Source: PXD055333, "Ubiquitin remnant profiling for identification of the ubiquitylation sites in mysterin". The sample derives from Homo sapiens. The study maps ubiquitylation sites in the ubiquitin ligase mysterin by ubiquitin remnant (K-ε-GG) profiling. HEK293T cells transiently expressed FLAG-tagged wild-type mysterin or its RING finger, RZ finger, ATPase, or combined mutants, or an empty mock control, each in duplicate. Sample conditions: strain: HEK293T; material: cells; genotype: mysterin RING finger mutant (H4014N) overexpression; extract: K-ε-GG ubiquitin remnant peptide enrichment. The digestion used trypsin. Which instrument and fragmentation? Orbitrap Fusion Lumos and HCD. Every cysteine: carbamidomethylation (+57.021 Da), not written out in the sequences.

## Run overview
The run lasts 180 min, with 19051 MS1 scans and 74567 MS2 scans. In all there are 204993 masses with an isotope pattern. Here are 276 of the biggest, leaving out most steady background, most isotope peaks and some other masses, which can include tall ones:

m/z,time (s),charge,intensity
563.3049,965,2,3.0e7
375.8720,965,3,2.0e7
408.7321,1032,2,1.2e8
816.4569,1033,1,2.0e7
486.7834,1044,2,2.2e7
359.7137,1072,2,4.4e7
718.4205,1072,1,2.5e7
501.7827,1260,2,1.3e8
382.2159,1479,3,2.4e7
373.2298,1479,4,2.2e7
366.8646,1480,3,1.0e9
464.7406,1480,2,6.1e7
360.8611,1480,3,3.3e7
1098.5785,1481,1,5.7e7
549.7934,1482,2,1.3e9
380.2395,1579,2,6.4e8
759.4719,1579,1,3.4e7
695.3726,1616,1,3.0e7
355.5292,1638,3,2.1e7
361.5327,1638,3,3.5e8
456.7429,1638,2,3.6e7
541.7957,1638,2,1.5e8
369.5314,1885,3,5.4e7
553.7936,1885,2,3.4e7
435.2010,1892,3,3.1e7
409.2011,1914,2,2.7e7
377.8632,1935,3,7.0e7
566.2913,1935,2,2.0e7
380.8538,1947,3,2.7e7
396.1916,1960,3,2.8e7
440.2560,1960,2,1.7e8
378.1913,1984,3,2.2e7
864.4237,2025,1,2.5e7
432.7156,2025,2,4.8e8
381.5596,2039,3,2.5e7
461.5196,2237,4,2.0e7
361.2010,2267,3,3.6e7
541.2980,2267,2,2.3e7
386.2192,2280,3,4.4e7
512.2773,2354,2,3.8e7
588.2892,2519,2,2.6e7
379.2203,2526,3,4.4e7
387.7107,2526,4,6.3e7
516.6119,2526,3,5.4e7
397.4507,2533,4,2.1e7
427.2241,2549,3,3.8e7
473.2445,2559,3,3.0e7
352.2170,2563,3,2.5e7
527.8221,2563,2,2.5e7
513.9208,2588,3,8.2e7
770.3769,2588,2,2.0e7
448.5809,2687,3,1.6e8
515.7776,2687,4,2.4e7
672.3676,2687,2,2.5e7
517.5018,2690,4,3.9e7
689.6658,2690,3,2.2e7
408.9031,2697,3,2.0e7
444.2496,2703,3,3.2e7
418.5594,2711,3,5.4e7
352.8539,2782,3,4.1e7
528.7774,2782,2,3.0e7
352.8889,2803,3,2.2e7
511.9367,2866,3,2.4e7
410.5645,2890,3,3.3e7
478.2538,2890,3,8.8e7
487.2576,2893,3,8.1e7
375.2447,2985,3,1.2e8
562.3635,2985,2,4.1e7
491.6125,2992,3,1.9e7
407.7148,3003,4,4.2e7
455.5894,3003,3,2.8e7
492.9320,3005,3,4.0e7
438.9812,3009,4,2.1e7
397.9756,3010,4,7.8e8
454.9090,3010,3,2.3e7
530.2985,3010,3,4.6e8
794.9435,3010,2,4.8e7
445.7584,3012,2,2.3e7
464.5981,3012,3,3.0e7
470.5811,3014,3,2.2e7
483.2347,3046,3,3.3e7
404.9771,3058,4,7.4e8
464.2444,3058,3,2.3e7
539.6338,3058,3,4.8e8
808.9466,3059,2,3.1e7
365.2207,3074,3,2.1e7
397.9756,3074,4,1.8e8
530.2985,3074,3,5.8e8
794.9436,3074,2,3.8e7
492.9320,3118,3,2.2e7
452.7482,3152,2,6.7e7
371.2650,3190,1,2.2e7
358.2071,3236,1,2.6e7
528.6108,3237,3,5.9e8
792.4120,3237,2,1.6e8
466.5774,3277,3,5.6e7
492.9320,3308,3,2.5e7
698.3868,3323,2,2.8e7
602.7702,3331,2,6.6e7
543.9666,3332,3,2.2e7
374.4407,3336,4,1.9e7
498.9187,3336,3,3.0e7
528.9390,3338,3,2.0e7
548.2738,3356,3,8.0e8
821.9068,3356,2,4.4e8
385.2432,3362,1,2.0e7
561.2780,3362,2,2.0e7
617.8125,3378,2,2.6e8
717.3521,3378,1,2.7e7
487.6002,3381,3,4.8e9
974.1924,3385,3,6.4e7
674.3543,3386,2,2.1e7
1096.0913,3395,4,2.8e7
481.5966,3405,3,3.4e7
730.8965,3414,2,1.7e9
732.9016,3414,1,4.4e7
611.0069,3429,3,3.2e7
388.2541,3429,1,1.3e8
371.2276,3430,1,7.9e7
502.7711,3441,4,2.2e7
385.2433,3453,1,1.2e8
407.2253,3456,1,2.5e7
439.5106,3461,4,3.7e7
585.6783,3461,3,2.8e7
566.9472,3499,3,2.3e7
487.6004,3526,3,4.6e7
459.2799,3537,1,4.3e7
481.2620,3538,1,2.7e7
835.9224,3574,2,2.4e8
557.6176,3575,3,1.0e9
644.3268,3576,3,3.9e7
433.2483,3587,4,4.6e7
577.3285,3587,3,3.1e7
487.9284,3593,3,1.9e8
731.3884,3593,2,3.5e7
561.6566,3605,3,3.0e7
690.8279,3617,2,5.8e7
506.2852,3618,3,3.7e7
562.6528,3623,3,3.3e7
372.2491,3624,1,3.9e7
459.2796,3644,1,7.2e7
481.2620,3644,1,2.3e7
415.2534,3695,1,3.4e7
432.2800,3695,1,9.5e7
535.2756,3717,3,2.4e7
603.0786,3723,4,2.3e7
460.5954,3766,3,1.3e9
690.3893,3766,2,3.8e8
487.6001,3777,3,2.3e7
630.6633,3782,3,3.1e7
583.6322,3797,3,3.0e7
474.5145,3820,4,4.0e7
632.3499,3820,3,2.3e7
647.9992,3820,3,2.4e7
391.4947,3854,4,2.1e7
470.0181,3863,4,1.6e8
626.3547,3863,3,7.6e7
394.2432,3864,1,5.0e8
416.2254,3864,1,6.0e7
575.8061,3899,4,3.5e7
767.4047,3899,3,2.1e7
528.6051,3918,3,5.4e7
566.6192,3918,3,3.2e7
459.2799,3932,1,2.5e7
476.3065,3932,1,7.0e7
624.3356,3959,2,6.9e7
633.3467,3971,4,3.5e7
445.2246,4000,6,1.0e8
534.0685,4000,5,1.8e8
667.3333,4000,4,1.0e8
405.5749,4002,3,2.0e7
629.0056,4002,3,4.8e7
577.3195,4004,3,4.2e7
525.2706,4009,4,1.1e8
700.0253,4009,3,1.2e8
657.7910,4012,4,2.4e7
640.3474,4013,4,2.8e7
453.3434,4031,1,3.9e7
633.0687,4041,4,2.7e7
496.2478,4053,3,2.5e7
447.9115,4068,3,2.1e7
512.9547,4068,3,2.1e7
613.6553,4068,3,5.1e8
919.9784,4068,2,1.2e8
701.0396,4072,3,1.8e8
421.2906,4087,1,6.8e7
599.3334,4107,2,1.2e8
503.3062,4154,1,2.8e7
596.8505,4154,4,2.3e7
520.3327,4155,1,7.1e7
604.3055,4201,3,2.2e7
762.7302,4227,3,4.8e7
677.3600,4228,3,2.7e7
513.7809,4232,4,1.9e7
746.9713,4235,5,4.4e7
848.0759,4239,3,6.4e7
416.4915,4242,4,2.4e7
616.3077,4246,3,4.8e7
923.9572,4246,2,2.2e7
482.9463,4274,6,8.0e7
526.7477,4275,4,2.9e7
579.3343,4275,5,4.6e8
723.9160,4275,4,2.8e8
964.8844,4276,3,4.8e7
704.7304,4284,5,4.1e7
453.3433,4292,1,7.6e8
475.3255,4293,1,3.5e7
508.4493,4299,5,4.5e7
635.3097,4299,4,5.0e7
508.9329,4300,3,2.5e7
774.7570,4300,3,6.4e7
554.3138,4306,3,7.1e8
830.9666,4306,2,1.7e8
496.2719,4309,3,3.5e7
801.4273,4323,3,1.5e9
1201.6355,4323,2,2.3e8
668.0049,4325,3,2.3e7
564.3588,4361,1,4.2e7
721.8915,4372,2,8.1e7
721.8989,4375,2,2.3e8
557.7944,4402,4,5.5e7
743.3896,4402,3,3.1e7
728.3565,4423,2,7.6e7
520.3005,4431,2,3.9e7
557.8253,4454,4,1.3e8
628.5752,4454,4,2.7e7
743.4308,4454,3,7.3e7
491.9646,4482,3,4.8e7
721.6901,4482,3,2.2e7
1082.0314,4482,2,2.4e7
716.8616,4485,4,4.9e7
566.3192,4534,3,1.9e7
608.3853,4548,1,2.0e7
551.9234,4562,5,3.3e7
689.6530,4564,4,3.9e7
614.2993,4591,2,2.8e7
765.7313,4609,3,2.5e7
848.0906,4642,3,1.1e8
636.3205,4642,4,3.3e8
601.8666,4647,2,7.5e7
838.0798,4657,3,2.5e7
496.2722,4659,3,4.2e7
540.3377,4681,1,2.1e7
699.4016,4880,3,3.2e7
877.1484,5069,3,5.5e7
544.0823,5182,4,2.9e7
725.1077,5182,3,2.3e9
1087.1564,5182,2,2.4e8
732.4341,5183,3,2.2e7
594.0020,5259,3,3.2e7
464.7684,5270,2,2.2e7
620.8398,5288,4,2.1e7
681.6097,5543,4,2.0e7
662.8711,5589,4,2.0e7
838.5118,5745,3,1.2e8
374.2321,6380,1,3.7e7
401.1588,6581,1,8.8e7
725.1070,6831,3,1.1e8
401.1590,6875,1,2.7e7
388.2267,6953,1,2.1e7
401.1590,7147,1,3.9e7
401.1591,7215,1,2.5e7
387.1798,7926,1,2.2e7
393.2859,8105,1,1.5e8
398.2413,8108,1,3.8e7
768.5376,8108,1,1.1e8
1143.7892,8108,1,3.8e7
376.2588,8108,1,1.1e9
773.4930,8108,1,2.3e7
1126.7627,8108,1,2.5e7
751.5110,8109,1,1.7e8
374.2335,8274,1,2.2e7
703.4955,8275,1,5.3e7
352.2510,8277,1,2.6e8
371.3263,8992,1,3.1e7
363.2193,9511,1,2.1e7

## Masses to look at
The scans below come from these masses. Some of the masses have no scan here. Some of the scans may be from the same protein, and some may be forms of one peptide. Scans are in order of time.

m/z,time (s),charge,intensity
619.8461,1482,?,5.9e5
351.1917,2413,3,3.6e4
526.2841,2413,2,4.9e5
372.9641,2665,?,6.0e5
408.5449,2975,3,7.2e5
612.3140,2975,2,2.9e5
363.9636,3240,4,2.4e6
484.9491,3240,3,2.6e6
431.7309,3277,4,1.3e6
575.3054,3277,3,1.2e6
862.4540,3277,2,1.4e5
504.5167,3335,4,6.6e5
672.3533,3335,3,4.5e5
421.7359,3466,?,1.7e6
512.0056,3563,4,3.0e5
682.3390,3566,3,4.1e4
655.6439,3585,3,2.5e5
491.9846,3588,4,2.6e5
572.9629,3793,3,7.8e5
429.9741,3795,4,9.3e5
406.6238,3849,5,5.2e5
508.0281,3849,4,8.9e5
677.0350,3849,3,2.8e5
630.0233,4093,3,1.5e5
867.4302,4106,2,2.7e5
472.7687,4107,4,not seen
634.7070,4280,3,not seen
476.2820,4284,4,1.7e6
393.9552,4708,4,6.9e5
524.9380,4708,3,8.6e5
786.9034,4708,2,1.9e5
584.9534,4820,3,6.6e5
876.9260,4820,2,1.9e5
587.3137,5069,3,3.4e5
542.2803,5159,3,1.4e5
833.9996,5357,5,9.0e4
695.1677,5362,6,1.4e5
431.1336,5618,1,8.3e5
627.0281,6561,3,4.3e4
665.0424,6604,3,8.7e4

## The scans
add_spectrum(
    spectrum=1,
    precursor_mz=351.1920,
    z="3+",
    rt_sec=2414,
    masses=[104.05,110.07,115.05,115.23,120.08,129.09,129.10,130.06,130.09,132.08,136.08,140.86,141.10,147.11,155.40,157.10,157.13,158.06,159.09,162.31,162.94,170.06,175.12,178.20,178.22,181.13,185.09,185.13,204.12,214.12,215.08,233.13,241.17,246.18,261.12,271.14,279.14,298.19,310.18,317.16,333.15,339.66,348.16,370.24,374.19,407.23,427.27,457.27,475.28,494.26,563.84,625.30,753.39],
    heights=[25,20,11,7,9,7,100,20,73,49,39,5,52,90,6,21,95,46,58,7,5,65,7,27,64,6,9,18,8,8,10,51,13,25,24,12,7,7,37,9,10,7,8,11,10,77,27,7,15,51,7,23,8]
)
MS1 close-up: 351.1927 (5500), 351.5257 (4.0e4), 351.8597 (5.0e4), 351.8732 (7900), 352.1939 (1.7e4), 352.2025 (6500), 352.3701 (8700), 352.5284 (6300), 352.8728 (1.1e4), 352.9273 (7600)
Interpreted peaks: [(147.11, "y1"), (310.18, "y2"), (407.23, "y3"), (204.12, "y3^2"), (494.26, "y4"), (625.30, "y5"), (185.13, "b2"), (427.27, "b3"), (129.10, "y1-18"), (130.09, "y1-17"), (157.13, "a2"), (157.10, "int SP-28"), (185.09, "int SP"), (233.13, "int PY-28"), (261.12, "int PY"), (348.16, "int SPY"), (374.19, "int K[+114.0429]M"), (104.05, "immonium M"), (136.08, "immonium Y")]
Likeliest peptide: ALK[+114.0429]MSPYK 0.99
Source protein: DNA-dependent protein kinase catalytic subunit (PRKDC, P78527)

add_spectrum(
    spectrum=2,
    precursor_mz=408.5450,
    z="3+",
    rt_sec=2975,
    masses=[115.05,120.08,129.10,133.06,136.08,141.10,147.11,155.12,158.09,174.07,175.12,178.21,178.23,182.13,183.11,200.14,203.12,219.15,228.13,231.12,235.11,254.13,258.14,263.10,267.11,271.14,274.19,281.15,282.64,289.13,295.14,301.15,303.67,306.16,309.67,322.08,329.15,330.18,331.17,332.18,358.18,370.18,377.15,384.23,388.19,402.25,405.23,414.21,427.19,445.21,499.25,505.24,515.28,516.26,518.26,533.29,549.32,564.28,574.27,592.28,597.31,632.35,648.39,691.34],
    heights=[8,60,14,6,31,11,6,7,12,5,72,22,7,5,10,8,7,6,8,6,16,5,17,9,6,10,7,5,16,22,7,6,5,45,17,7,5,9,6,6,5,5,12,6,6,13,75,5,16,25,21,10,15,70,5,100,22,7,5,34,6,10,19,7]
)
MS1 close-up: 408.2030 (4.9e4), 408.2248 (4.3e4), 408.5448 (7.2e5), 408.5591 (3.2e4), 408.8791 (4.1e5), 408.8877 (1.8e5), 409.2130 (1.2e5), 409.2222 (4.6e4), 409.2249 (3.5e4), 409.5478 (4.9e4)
Interpreted peaks: [(175.12, "y1"), (306.16, "y2"), (405.23, "y3"), (203.12, "y3^2"), (533.29, "y4"), (632.35, "y5"), (330.18, "b2"), (445.21, "b3"), (592.28, "b4"), (691.34, "b5"), (158.09, "y1-17"), (289.13, "y2-17"), (515.28, "y4-18"), (516.26, "y4-17"), (427.19, "b3-18"), (574.27, "b4-18"), (564.28, "a4"), (200.14, "int VQ-28"), (228.13, "int VQ"), (231.12, "int VM"), (235.11, "int DF-28"), (263.10, "int DF"), (358.18, "int K[+114.0429]D"), (505.24, "int K[+114.0429]DF"), (120.08, "immonium F")]
Likeliest peptide: SK[+114.0429]DFVQVMR 0.99
Source protein: DNA-dependent protein kinase catalytic subunit (PRKDC, P78527)

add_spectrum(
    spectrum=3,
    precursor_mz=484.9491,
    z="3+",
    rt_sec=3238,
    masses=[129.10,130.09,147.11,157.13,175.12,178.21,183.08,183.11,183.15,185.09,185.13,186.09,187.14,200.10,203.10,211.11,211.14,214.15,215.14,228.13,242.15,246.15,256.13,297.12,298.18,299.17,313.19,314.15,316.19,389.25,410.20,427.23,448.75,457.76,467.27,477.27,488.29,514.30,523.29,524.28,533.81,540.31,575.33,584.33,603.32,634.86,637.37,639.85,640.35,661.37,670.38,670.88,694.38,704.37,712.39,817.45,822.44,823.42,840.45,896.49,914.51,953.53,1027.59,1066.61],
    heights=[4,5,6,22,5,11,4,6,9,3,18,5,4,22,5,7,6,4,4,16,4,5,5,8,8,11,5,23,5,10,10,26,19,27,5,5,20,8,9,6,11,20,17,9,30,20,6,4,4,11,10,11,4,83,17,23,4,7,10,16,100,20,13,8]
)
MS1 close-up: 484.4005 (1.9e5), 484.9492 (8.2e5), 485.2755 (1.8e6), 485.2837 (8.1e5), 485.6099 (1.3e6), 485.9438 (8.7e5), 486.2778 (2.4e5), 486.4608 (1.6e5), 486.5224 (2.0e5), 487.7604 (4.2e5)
Interpreted peaks: [(147.11, "y1"), (389.25, "y2"), (575.33, "y3"), (712.39, "y4"), (840.45, "y5"), (953.53, "y6"), (477.27, "y6^2"), (1066.61, "y7"), (533.81, "y7^2"), (584.33, "y8^2"), (634.86, "y9^2"), (670.38, "y10^2"), (185.13, "b2"), (129.10, "y1-18"), (130.09, "y1-17"), (694.38, "y4-18"), (823.42, "y5-17"), (661.37, "y10-18^2"), (524.28, "b9-17^2"), (157.13, "a2"), (670.88, "y10^2+i")]
Likeliest peptide: LATTILQHWK[+114.0429]K 0.98
Source protein: DNA-dependent protein kinase catalytic subunit (PRKDC, P78527)

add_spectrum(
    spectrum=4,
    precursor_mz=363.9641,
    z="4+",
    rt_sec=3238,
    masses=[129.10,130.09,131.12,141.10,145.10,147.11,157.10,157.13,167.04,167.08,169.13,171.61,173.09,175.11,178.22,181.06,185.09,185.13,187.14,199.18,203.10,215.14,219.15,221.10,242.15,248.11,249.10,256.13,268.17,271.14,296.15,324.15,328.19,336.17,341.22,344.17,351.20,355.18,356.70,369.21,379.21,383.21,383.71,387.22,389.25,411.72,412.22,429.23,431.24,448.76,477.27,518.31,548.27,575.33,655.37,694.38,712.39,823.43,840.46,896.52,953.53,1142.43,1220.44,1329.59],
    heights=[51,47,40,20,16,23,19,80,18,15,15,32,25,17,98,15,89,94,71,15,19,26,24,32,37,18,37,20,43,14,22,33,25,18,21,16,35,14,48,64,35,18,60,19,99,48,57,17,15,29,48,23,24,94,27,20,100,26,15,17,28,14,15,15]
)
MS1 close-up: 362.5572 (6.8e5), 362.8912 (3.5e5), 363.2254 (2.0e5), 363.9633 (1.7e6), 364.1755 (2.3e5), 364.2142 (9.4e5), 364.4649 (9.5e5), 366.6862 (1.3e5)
Same neutral mass as scan 3, in a different charge state and at about the same time. The peaks in common include scan 3's b2, y1, y2, y3, y4, y5, y6 and y6^2.
Interpreted peaks: [(147.11, "y1"), (389.25, "y2"), (575.33, "y3"), (712.39, "y4"), (356.70, "y4^2"), (840.46, "y5"), (953.53, "y6"), (477.27, "y6^2"), (185.13, "b2"), (387.22, "b4"), (129.10, "y1-18"), (130.09, "y1-17"), (694.38, "y4-18"), (823.43, "y5-17"), (412.22, "y5-17^2"), (268.17, "b3-18"), (369.21, "b4-18"), (431.24, "b8-17^2"), (157.13, "a2"), (145.10, "int AT-28"), (173.09, "int AT"), (175.11, "int TT-28"), (185.09, "int TT-18"), (187.14, "int TI-28"), (203.10, "int TT"), (215.14, "int TI"), (242.15, "int LQ"), (296.15, "int HW-28"), (324.15, "int HW"), (379.21, "int LQH"), (429.23, "int WK[+114.0429]")]
Likeliest peptide: LATTILQHWK[+114.0429]K 0.99
Source protein: DNA-dependent protein kinase catalytic subunit (PRKDC, P78527)

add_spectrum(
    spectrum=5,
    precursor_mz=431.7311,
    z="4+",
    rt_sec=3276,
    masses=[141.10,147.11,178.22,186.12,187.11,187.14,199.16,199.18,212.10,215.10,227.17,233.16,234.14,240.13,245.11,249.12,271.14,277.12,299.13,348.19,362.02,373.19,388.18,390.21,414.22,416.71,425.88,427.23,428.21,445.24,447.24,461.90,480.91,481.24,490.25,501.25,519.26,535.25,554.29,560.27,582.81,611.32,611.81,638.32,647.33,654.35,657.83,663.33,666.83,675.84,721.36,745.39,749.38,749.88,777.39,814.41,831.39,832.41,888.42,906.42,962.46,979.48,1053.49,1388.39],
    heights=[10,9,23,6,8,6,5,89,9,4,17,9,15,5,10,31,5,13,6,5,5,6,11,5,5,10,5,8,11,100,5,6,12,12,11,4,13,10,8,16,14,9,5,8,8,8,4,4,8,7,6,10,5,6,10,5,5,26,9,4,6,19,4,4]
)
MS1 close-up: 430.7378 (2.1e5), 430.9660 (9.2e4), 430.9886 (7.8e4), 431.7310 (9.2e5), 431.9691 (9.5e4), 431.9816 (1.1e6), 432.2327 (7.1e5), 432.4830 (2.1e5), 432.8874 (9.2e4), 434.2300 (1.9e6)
Interpreted peaks: [(147.11, "y1"), (234.14, "y2"), (348.19, "y3"), (445.24, "y4"), (560.27, "y5"), (745.39, "y7"), (373.19, "y7^2"), (832.41, "y8"), (416.71, "y8^2"), (979.48, "y9"), (490.25, "y9^2"), (611.32, "y10^2"), (675.84, "y11^2"), (749.38, "y12^2"), (227.17, "b2"), (427.23, "b10^3"), (428.21, "y4-17"), (814.41, "y8-18"), (962.46, "y9-17"), (481.24, "y9-18^2"), (666.83, "y11-18^2"), (199.18, "a2"), (186.12, "int GK"), (212.10, "int PN"), (249.12, "int FE-28"), (277.12, "int FE"), (299.13, "int PNS"), (388.18, "int SGKD"), (390.21, "int K[+114.0429]F"), (501.25, "int FEK[+114.0429]-18"), (519.26, "int FEK[+114.0429]"), (749.88, "y12^2+i")]
Likeliest peptide: LIFEK[+114.0429]FSGKDPNSK 0.99
Source protein: DNA-dependent protein kinase catalytic subunit (PRKDC, P78527)

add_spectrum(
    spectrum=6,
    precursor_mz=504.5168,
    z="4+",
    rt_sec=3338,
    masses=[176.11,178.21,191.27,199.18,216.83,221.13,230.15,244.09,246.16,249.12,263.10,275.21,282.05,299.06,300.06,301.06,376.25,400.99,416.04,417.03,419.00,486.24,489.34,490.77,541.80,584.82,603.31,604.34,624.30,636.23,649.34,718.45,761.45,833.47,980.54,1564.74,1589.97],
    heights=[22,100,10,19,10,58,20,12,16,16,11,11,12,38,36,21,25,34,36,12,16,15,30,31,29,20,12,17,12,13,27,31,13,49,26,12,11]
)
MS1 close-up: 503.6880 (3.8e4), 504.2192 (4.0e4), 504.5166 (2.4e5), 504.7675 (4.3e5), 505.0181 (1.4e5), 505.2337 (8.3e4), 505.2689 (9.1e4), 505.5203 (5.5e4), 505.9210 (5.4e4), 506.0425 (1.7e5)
Interpreted peaks: [(275.21, "y2"), (376.25, "y3"), (489.34, "y4"), (718.45, "y6"), (833.47, "y7"), (980.54, "y8"), (490.77, "y8^2"), (584.82, "y10^2"), (649.34, "y11^2"), (249.12, "b2"), (604.34, "b4"), (221.13, "a2")]
Likeliest peptide: FTK[+114.0429]LNESTFDTQITKK 0.99
Source protein: DNA-dependent protein kinase catalytic subunit (PRKDC, P78527)

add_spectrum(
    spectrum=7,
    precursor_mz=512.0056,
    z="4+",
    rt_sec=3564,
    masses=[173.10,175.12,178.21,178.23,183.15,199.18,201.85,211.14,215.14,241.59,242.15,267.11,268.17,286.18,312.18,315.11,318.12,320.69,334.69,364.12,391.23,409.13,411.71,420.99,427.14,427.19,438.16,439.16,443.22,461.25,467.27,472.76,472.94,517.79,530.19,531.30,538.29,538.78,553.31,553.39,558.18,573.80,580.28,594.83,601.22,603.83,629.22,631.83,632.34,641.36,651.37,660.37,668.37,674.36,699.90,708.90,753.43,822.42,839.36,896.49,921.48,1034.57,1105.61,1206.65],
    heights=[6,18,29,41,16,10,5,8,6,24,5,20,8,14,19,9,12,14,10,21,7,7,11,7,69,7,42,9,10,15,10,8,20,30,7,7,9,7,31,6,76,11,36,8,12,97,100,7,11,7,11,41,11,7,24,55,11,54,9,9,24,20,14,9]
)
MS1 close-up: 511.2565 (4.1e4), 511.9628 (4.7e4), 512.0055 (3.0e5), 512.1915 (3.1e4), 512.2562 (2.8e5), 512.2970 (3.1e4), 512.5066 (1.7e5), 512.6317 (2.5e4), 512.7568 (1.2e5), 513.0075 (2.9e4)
Interpreted peaks: [(175.12, "y1"), (312.18, "y2"), (443.22, "y3"), (580.28, "y4"), (822.42, "y5"), (411.71, "y5^2"), (921.48, "y6"), (461.25, "y6^2"), (1034.57, "y7"), (517.79, "y7^2"), (1105.61, "y8"), (553.31, "y8^2"), (1206.65, "y9"), (603.83, "y9^2"), (660.37, "y10^2"), (708.90, "y11^2"), (472.94, "y11^3"), (267.11, "b2"), (427.14, "b3"), (558.18, "b4"), (629.22, "b5"), (315.11, "b5^2"), (839.36, "b7"), (594.83, "y9-18^2"), (651.37, "y10-18^2"), (699.90, "y11-18^2"), (409.13, "b3-18"), (601.22, "a5"), (183.15, "int PL-28"), (211.14, "int PL"), (215.14, "int LT"), (268.17, "int LTA-18"), (286.18, "int LTA")]
Likeliest peptide: HECMAPLTALVK[+114.0429]HMHR 0.99
Source protein: DNA-dependent protein kinase catalytic subunit (PRKDC, P78527)

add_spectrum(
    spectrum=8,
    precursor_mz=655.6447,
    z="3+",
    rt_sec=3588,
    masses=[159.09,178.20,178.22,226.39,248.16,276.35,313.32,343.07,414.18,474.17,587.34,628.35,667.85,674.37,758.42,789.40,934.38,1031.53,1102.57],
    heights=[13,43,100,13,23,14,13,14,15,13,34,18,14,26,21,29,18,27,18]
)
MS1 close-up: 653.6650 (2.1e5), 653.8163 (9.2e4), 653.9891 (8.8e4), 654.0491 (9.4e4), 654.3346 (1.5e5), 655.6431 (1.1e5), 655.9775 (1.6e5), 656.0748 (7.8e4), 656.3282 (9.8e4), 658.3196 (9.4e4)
Interpreted peaks: [(248.16, "y2"), (587.34, "y5"), (674.37, "y6"), (789.40, "y7"), (1031.53, "y8"), (1102.57, "y9"), (934.38, "b7"), (474.17, "b4-17"), (159.09, "immonium W")]
Likeliest peptide: KCDSWWAK[+114.0429]DSPLETK 0.90
Source protein: DNA-dependent protein kinase catalytic subunit (PRKDC, P78527)

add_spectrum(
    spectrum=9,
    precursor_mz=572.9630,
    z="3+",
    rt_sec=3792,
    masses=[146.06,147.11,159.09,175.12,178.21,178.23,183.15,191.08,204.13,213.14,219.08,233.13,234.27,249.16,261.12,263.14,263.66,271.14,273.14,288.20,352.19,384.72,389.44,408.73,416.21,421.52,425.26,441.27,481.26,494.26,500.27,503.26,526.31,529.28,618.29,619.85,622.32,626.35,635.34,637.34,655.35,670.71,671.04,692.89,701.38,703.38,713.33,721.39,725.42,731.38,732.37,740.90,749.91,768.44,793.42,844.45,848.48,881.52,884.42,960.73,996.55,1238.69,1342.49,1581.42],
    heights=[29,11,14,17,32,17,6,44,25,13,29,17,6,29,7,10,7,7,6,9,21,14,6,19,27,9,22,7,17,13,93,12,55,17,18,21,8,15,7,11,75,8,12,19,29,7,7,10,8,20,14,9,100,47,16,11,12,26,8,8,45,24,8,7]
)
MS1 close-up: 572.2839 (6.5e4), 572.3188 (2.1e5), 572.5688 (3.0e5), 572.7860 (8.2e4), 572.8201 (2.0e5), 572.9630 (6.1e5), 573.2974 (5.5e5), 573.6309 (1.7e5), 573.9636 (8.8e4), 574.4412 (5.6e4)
Interpreted peaks: [(175.12, "y1"), (288.20, "y2"), (425.26, "y3"), (213.14, "y3^2"), (526.31, "y4"), (263.66, "y4^2"), (655.35, "y5"), (768.44, "y6"), (384.72, "y6^2"), (881.52, "y7"), (441.27, "y7^2"), (996.55, "y8"), (1238.69, "y9"), (619.85, "y9^2"), (701.38, "y10^2"), (749.91, "y11^2"), (500.27, "y11^3"), (793.42, "y12^2"), (529.28, "y12^3"), (219.08, "b2"), (637.34, "y5-18"), (740.90, "y11-18^2"), (191.08, "a2"), (233.13, "int PY-28"), (261.12, "int PY"), (503.26, "int PYK[+114.0429]"), (618.29, "int PYK[+114.0429]D"), (731.38, "int PYK[+114.0429]DI"), (844.45, "int PYK[+114.0429]DIL")]
Likeliest peptide: MSPYK[+114.0429]DILETHLR 0.99
Source protein: DNA-dependent protein kinase catalytic subunit (PRKDC, P78527)

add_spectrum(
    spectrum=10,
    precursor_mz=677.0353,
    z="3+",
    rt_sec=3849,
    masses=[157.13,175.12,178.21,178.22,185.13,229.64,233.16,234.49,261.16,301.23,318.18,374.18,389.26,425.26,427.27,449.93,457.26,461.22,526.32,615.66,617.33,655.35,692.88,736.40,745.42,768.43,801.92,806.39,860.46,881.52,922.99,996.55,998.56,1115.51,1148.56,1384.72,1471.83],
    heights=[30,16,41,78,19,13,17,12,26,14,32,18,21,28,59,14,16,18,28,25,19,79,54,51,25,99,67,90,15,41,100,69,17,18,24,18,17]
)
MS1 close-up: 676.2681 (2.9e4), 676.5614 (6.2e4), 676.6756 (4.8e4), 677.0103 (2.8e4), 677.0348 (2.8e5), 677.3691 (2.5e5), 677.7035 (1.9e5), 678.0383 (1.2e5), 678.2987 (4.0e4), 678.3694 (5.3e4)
Against scan 9, the neutral mass is about 312.22 Da heavier. Shared peaks include that scan's y1, y3, y4, y5, y6, y7 and y8.
Interpreted peaks: [(175.12, "y1"), (425.26, "y3"), (526.32, "y4"), (655.35, "y5"), (768.43, "y6"), (881.52, "y7"), (996.55, "y8"), (692.88, "y11^2"), (736.40, "y12^2"), (801.92, "y13^2"), (922.99, "y14^2"), (615.66, "y14^3"), (185.13, "b2"), (427.27, "b3"), (1148.56, "b9"), (157.13, "a2"), (374.18, "int K[+114.0429]M"), (457.26, "int ILET"), (461.22, "int K[+114.0429]MS"), (617.33, "int PYKDI")]
Likeliest peptide: ALK[+114.0429]MSPYKDILETHLR 0.99
Source protein: DNA-dependent protein kinase catalytic subunit (PRKDC, P78527)

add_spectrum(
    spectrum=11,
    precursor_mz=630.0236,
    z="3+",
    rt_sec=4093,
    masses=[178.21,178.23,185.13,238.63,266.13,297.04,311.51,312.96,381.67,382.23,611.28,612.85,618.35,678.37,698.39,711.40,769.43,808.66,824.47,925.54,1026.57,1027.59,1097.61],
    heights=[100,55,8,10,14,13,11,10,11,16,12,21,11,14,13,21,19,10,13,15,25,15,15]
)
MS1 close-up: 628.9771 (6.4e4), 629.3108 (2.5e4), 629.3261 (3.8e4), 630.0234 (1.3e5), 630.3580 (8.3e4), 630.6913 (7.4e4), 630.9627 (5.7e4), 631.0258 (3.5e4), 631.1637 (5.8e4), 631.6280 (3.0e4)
Interpreted peaks: [(711.40, "y5"), (824.47, "y6"), (925.54, "y7"), (1026.57, "y8"), (1097.61, "y9"), (266.13, "b2"), (678.37, "b5"), (769.43, "b13-18^2")]
Likeliest peptide: HQGLK[+114.0429]LATTILQHWK 0.99
Source protein: DNA-dependent protein kinase catalytic subunit (PRKDC, P78527)

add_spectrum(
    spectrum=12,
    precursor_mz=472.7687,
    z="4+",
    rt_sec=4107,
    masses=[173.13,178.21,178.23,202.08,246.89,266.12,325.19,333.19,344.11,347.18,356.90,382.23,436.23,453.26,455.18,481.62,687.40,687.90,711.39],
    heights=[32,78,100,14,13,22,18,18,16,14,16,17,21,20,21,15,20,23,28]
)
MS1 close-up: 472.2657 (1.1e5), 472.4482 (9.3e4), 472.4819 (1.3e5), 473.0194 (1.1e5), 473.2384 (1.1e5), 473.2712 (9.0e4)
Interpreted peaks: [(333.19, "y2"), (711.39, "y5"), (266.12, "b2"), (436.23, "b4")]
Likeliest peptide: HQGLK[+114.0429]LATTILQHWK 0.90
Source protein: DNA-dependent protein kinase catalytic subunit (PRKDC, P78527)

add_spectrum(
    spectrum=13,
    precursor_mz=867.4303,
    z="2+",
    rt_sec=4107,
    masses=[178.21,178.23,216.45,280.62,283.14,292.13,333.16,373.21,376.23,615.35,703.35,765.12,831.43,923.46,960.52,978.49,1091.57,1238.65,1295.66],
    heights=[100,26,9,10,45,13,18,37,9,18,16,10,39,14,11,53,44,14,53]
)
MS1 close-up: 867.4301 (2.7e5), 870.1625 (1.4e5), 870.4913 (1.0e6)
Interpreted peaks: [(373.21, "y3"), (615.35, "y4"), (831.43, "y6"), (978.49, "y7"), (1091.57, "y8"), (1238.65, "y9"), (1295.66, "y10"), (703.35, "y11-18^2"), (283.14, "a2"), (292.13, "int YQ"), (333.16, "int QGF")]
Likeliest peptide: FYQGFLFSEK[+114.0429]PEK 0.99
Source protein: DNA-dependent protein kinase catalytic subunit (PRKDC, P78527)

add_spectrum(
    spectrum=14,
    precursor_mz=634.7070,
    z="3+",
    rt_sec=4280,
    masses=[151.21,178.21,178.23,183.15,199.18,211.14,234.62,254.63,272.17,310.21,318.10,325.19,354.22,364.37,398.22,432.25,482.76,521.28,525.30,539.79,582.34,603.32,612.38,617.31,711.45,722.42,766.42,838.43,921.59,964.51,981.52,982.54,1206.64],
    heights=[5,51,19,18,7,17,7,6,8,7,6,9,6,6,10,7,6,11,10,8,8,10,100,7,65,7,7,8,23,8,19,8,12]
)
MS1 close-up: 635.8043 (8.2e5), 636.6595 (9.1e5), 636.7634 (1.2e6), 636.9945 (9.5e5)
Interpreted peaks: [(612.38, "y5"), (711.45, "y6"), (921.59, "y8"), (398.22, "b3"), (981.52, "b8"), (539.79, "b9^2"), (964.51, "b8-17"), (482.76, "b8-17^2"), (183.15, "int PI-28"), (211.14, "int PI"), (310.21, "int PIV")]
Likeliest peptide: FLHGK[+114.0429]LGNPIVPLNIR 0.90
Source protein: DNA-dependent protein kinase catalytic subunit (PRKDC, P78527)

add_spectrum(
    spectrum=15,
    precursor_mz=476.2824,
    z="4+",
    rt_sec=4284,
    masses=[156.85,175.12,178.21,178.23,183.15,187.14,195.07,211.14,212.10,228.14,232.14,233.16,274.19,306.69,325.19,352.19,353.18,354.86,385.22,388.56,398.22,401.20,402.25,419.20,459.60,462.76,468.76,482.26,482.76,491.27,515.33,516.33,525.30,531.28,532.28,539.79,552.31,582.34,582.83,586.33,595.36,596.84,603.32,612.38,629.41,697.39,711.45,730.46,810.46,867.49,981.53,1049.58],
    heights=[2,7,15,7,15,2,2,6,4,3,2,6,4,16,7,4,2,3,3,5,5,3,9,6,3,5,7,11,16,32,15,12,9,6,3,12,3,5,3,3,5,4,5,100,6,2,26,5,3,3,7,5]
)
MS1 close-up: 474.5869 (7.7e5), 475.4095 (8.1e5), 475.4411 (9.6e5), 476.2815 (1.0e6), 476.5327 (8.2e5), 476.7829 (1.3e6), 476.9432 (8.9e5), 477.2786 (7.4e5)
The same neutral mass as scan 14, in a different charge state and at about the same time. Recurring here: scan 14's b3, b8, b9^2, y5 and y6.
Interpreted peaks: [(175.12, "y1"), (402.25, "y3"), (515.33, "y4"), (612.38, "y5"), (306.69, "y5^2"), (711.45, "y6"), (398.22, "b3"), (810.46, "b6"), (867.49, "b7"), (981.53, "b8"), (491.27, "b8^2"), (539.79, "b9^2"), (385.22, "y3-17"), (595.36, "y5-17"), (482.26, "b8-18^2"), (482.76, "b8-17^2"), (531.28, "b9-17^2"), (233.16, "a2"), (183.15, "int PI-28"), (211.14, "int PI"), (212.10, "int NP"), (228.14, "int LN"), (325.19, "int NPI")]
Likeliest peptide: FLHGK[+114.0429]LGNPIVPLNIR 0.99
Source protein: DNA-dependent protein kinase catalytic subunit (PRKDC, P78527)

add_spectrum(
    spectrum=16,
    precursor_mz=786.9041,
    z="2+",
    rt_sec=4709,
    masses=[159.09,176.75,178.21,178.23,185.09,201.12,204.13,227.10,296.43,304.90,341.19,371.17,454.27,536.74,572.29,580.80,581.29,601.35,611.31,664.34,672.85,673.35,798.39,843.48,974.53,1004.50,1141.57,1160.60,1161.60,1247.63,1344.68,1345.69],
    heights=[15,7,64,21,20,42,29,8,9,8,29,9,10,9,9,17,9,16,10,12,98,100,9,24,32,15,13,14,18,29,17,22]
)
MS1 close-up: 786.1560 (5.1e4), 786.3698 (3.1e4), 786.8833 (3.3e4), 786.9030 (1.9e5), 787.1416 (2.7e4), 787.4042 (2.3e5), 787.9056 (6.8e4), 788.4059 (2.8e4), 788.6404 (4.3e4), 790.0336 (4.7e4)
Interpreted peaks: [(204.13, "y2"), (341.19, "y3"), (454.27, "y4"), (601.35, "y5"), (843.48, "y6"), (974.53, "y7"), (1160.60, "y8"), (580.80, "y8^2"), (1247.63, "y9"), (1344.68, "y10"), (672.85, "y10^2"), (572.29, "y8-17^2"), (201.12, "a2"), (185.09, "int PS"), (371.17, "int PSW"), (159.09, "immonium W"), (673.35, "y10^2+i"), (1161.60, "y8+i"), (1345.69, "y10+i")]
Likeliest peptide: DLPSWMK[+114.0429]FLHGK 0.99
Source protein: DNA-dependent protein kinase catalytic subunit (PRKDC, P78527)

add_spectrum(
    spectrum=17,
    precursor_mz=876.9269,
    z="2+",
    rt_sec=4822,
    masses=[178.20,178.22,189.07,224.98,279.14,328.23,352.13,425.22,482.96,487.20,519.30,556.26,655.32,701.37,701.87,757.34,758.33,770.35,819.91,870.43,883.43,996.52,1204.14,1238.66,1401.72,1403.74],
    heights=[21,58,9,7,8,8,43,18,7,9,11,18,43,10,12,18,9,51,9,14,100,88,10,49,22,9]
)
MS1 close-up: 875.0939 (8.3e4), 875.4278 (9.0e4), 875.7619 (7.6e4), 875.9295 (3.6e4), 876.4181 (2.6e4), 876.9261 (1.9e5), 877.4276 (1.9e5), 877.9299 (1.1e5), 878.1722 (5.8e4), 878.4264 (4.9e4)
Interpreted peaks: [(425.22, "y3"), (556.26, "y4"), (655.32, "y5"), (770.35, "y6"), (883.43, "y7"), (996.52, "y8"), (1238.66, "y9"), (1401.72, "y10"), (701.37, "y10^2"), (189.07, "b2"), (352.13, "b3"), (757.34, "b5"), (870.43, "b6"), (519.30, "int YK[+114.0429]I"), (701.87, "y10^2+i")]
Likeliest peptide: MGYYK[+114.0429]ILDVMYSR 0.99
Source protein: DNA-dependent protein kinase catalytic subunit (PRKDC, P78527)

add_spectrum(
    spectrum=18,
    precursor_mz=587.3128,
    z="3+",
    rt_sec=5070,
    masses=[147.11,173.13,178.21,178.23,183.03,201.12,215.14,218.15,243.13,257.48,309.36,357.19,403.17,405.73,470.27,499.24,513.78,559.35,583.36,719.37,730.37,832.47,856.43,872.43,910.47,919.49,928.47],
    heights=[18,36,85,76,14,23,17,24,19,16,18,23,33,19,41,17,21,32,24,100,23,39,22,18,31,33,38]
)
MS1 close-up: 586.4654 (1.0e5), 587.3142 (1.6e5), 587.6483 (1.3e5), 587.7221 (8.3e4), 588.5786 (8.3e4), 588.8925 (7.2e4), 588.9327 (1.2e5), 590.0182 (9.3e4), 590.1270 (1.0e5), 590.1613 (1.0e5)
Interpreted peaks: [(147.11, "y1"), (218.15, "y2"), (559.35, "y5"), (719.37, "y6"), (832.47, "y7"), (919.49, "y8"), (357.19, "b2"), (470.27, "b3"), (583.36, "b4"), (928.47, "b7"), (201.12, "y2-17"), (910.47, "b7-18"), (215.14, "int LE-28"), (243.13, "int LE"), (403.17, "int LCE")]
Likeliest peptide: K[+114.0429]NILEESLCELVAK 0.99
Source protein: DNA-dependent protein kinase catalytic subunit (PRKDC, P78527)

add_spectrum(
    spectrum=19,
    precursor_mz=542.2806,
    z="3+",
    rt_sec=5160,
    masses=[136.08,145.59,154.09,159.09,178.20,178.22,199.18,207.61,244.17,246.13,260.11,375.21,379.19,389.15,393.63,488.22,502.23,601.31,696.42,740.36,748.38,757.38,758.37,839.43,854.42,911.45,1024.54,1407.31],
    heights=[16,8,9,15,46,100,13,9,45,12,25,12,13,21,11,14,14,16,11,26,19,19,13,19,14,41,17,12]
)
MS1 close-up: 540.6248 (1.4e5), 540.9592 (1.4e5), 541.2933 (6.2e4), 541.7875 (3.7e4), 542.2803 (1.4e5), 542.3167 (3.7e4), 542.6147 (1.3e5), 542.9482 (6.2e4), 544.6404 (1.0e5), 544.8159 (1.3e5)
Interpreted peaks: [(244.17, "y2"), (375.21, "y3"), (748.38, "y5"), (911.45, "y6"), (1024.54, "y7"), (260.11, "b2"), (488.22, "b4"), (601.31, "b5"), (389.15, "int CLD"), (502.23, "int CLDI"), (136.08, "immonium Y")]
Likeliest peptide: VCLDIIYK[+114.0429]MMPK 0.99
Source protein: DNA-dependent protein kinase catalytic subunit (PRKDC, P78527)

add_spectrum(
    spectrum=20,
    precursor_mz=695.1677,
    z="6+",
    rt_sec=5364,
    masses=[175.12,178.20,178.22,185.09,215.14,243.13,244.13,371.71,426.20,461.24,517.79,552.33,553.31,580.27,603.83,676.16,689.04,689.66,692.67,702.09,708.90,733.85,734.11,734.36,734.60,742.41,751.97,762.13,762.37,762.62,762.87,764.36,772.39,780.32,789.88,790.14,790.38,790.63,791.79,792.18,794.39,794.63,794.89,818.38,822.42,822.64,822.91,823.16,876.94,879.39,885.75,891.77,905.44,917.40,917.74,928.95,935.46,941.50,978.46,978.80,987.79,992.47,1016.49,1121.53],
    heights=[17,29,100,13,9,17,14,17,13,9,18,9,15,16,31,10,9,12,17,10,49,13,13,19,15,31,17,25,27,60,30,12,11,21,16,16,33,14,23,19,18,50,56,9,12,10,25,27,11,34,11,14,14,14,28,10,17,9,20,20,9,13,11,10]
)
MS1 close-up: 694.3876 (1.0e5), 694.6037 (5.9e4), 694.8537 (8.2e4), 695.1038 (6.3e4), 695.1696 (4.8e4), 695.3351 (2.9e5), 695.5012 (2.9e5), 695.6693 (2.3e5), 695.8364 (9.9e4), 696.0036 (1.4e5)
Against scan 7, the neutral mass is about 2120.97 Da heavier. Shared peaks include that scan's y1, y4, y5, y6^2, y7^2, y8^2, y9^2 and y11^2.
Interpreted peaks: [(175.12, "y1"), (580.27, "y4"), (822.42, "y5"), (461.24, "y6^2"), (517.79, "y7^2"), (553.31, "y8^2"), (603.83, "y9^2"), (708.90, "y11^2"), (734.36, "y17^3"), (772.39, "y18^3"), (780.32, "b7"), (879.39, "b8"), (992.47, "b9"), (1121.53, "b10"), (917.40, "b23^3"), (426.20, "y3-17"), (185.09, "a2"), (917.74, "b23^3+i")]
Likeliest peptide: DPTVHDDVLELEMDELNRHECMAPLTALVK[+114.0429]HMHR 0.90
Source protein: DNA-dependent protein kinase catalytic subunit (PRKDC, P78527)

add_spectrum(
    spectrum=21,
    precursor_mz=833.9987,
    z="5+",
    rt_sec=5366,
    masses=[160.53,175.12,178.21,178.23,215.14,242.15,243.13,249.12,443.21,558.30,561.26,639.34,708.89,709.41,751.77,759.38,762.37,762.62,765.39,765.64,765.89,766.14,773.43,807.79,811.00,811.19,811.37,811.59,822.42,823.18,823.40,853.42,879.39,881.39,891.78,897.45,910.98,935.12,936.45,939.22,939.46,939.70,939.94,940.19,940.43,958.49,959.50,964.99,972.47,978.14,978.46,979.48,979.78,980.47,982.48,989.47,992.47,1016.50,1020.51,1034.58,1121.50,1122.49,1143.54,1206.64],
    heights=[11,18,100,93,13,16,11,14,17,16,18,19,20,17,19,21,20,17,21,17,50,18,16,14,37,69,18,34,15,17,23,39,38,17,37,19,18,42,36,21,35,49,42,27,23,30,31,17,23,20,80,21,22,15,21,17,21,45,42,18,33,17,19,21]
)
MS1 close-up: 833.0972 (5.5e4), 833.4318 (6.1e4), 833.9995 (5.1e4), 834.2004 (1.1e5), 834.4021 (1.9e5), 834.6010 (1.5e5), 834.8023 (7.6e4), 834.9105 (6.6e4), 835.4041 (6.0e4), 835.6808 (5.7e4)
The same neutral mass as scan 20, at another charge and at about the same time. Recurring here: scan 20's b8, b9, b10, y1, y5 and y11^2.
Interpreted peaks: [(175.12, "y1"), (443.21, "y3"), (822.42, "y5"), (1034.58, "y7"), (1206.64, "y9"), (708.89, "y11^2"), (935.12, "y22^3"), (978.14, "y23^3"), (811.00, "y33^5"), (879.39, "b8"), (992.47, "b9"), (1121.50, "b10"), (561.26, "b10^2"), (811.19, "y33^5+i")]
Likeliest peptide: DPTVHDDVLELEMDELNRHECMAPLTALVK[+114.0429]HMHR 0.90
Source protein: DNA-dependent protein kinase catalytic subunit (PRKDC, P78527)

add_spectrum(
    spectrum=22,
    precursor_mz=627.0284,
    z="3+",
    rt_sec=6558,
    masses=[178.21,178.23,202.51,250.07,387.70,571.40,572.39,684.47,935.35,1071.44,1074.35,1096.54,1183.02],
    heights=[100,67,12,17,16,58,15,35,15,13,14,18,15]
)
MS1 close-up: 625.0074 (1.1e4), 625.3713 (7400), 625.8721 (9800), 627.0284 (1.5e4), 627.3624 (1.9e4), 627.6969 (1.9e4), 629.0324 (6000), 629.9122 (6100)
Interpreted peaks: [(571.40, "y5"), (684.47, "y6"), (1096.54, "b10")]
Likeliest peptide: YKEVYAAAAEVLGLILR 0.60
Source protein: DNA-dependent protein kinase catalytic subunit (PRKDC, P78527), if the peptide is right

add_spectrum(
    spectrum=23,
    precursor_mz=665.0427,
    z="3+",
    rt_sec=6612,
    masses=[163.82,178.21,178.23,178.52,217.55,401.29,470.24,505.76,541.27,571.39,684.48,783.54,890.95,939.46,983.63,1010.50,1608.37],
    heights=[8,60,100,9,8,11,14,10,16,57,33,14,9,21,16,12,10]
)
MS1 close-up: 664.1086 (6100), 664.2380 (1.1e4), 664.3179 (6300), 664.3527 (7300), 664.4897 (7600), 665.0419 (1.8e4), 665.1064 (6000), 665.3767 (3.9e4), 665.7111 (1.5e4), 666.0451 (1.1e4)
Interpreted peaks: [(401.29, "y3"), (571.39, "y5"), (684.48, "y6"), (783.54, "y7"), (983.63, "y9"), (939.46, "b7"), (470.24, "b7^2"), (1010.50, "b8"), (505.76, "b8^2"), (541.27, "b9^2")]
Likeliest peptide: YK[+114.0429]EVYAAAAEVLGLILR 0.90
Source protein: DNA-dependent protein kinase catalytic subunit (PRKDC, P78527)

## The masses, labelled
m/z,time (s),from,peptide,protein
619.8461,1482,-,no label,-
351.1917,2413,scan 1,ALK[+114.0429]MSPYK,PRKDC
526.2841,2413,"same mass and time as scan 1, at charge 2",ALK[+114.0429]MSPYK,PRKDC
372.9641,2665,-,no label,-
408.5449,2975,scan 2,SK[+114.0429]DFVQVMR,PRKDC
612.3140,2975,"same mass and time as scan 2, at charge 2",SK[+114.0429]DFVQVMR,PRKDC
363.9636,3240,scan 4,LATTILQHWK[+114.0429]K,PRKDC
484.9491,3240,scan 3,LATTILQHWK[+114.0429]K,PRKDC
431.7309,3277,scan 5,LIFEK[+114.0429]FSGKDPNSK,PRKDC
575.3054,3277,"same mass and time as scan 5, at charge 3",LIFEK[+114.0429]FSGKDPNSK,PRKDC
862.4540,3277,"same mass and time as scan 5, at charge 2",LIFEK[+114.0429]FSGKDPNSK,PRKDC
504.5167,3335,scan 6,FTK[+114.0429]LNESTFDTQITKK,PRKDC
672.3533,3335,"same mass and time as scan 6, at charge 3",FTK[+114.0429]LNESTFDTQITKK,PRKDC
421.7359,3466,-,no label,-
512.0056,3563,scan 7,HECMAPLTALVK[+114.0429]HMHR,PRKDC
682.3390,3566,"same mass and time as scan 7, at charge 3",HECMAPLTALVK[+114.0429]HMHR,PRKDC
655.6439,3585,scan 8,KCDSWWAK[+114.0429]DSPLETK,PRKDC
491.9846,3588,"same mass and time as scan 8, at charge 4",KCDSWWAK[+114.0429]DSPLETK,PRKDC
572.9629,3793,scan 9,MSPYK[+114.0429]DILETHLR,PRKDC
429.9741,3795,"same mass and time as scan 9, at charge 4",MSPYK[+114.0429]DILETHLR,PRKDC
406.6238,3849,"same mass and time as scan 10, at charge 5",ALK[+114.0429]MSPYKDILETHLR,PRKDC
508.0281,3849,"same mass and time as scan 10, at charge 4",ALK[+114.0429]MSPYKDILETHLR,PRKDC
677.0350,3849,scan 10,ALK[+114.0429]MSPYKDILETHLR,PRKDC
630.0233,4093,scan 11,HQGLK[+114.0429]LATTILQHWK,PRKDC
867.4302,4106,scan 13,FYQGFLFSEK[+114.0429]PEK,PRKDC
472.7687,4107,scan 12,HQGLK[+114.0429]LATTILQHWK,PRKDC
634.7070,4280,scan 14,FLHGK[+114.0429]LGNPIVPLNIR,PRKDC
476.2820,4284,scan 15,FLHGK[+114.0429]LGNPIVPLNIR,PRKDC
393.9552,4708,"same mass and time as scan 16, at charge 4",DLPSWMK[+114.0429]FLHGK,PRKDC
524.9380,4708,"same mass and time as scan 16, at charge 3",DLPSWMK[+114.0429]FLHGK,PRKDC
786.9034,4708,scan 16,DLPSWMK[+114.0429]FLHGK,PRKDC
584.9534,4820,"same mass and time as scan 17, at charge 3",MGYYK[+114.0429]ILDVMYSR,PRKDC
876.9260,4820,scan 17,MGYYK[+114.0429]ILDVMYSR,PRKDC
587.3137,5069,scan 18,K[+114.0429]NILEESLCELVAK,PRKDC
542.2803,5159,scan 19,VCLDIIYK[+114.0429]MMPK,PRKDC
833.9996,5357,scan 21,DPTVHDDVLELEMDELNRHECMAPLTALVK[+114.0429]HMHR,PRKDC
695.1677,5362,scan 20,DPTVHDDVLELEMDELNRHECMAPLTALVK[+114.0429]HMHR,PRKDC
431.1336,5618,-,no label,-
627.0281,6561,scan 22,YKEVYAAAAEVLGLILR (uncertain),"PRKDC, if the peptide is right"
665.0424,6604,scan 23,YK[+114.0429]EVYAAAAEVLGLILR,PRKDC

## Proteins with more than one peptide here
- Scans 1, 2, 3, 4, 5, 6, 7, 8, 9, 10, 11, 12, 13, 14, 15, 16, 17, 18, 19, 20, 21 and 23: 18 peptides of DNA-dependent protein kinase catalytic subunit (PRKDC, P78527). These scans cover residues 1405-1420, 1613-1642, 1855-1883, 1961-1973, 2073-2106, 2121-2143, 2255-2268, 2312-2328, 2334-2347, 2417-2425 and 2434-2445 of its 4128 residues. Scan 22 may belong here too.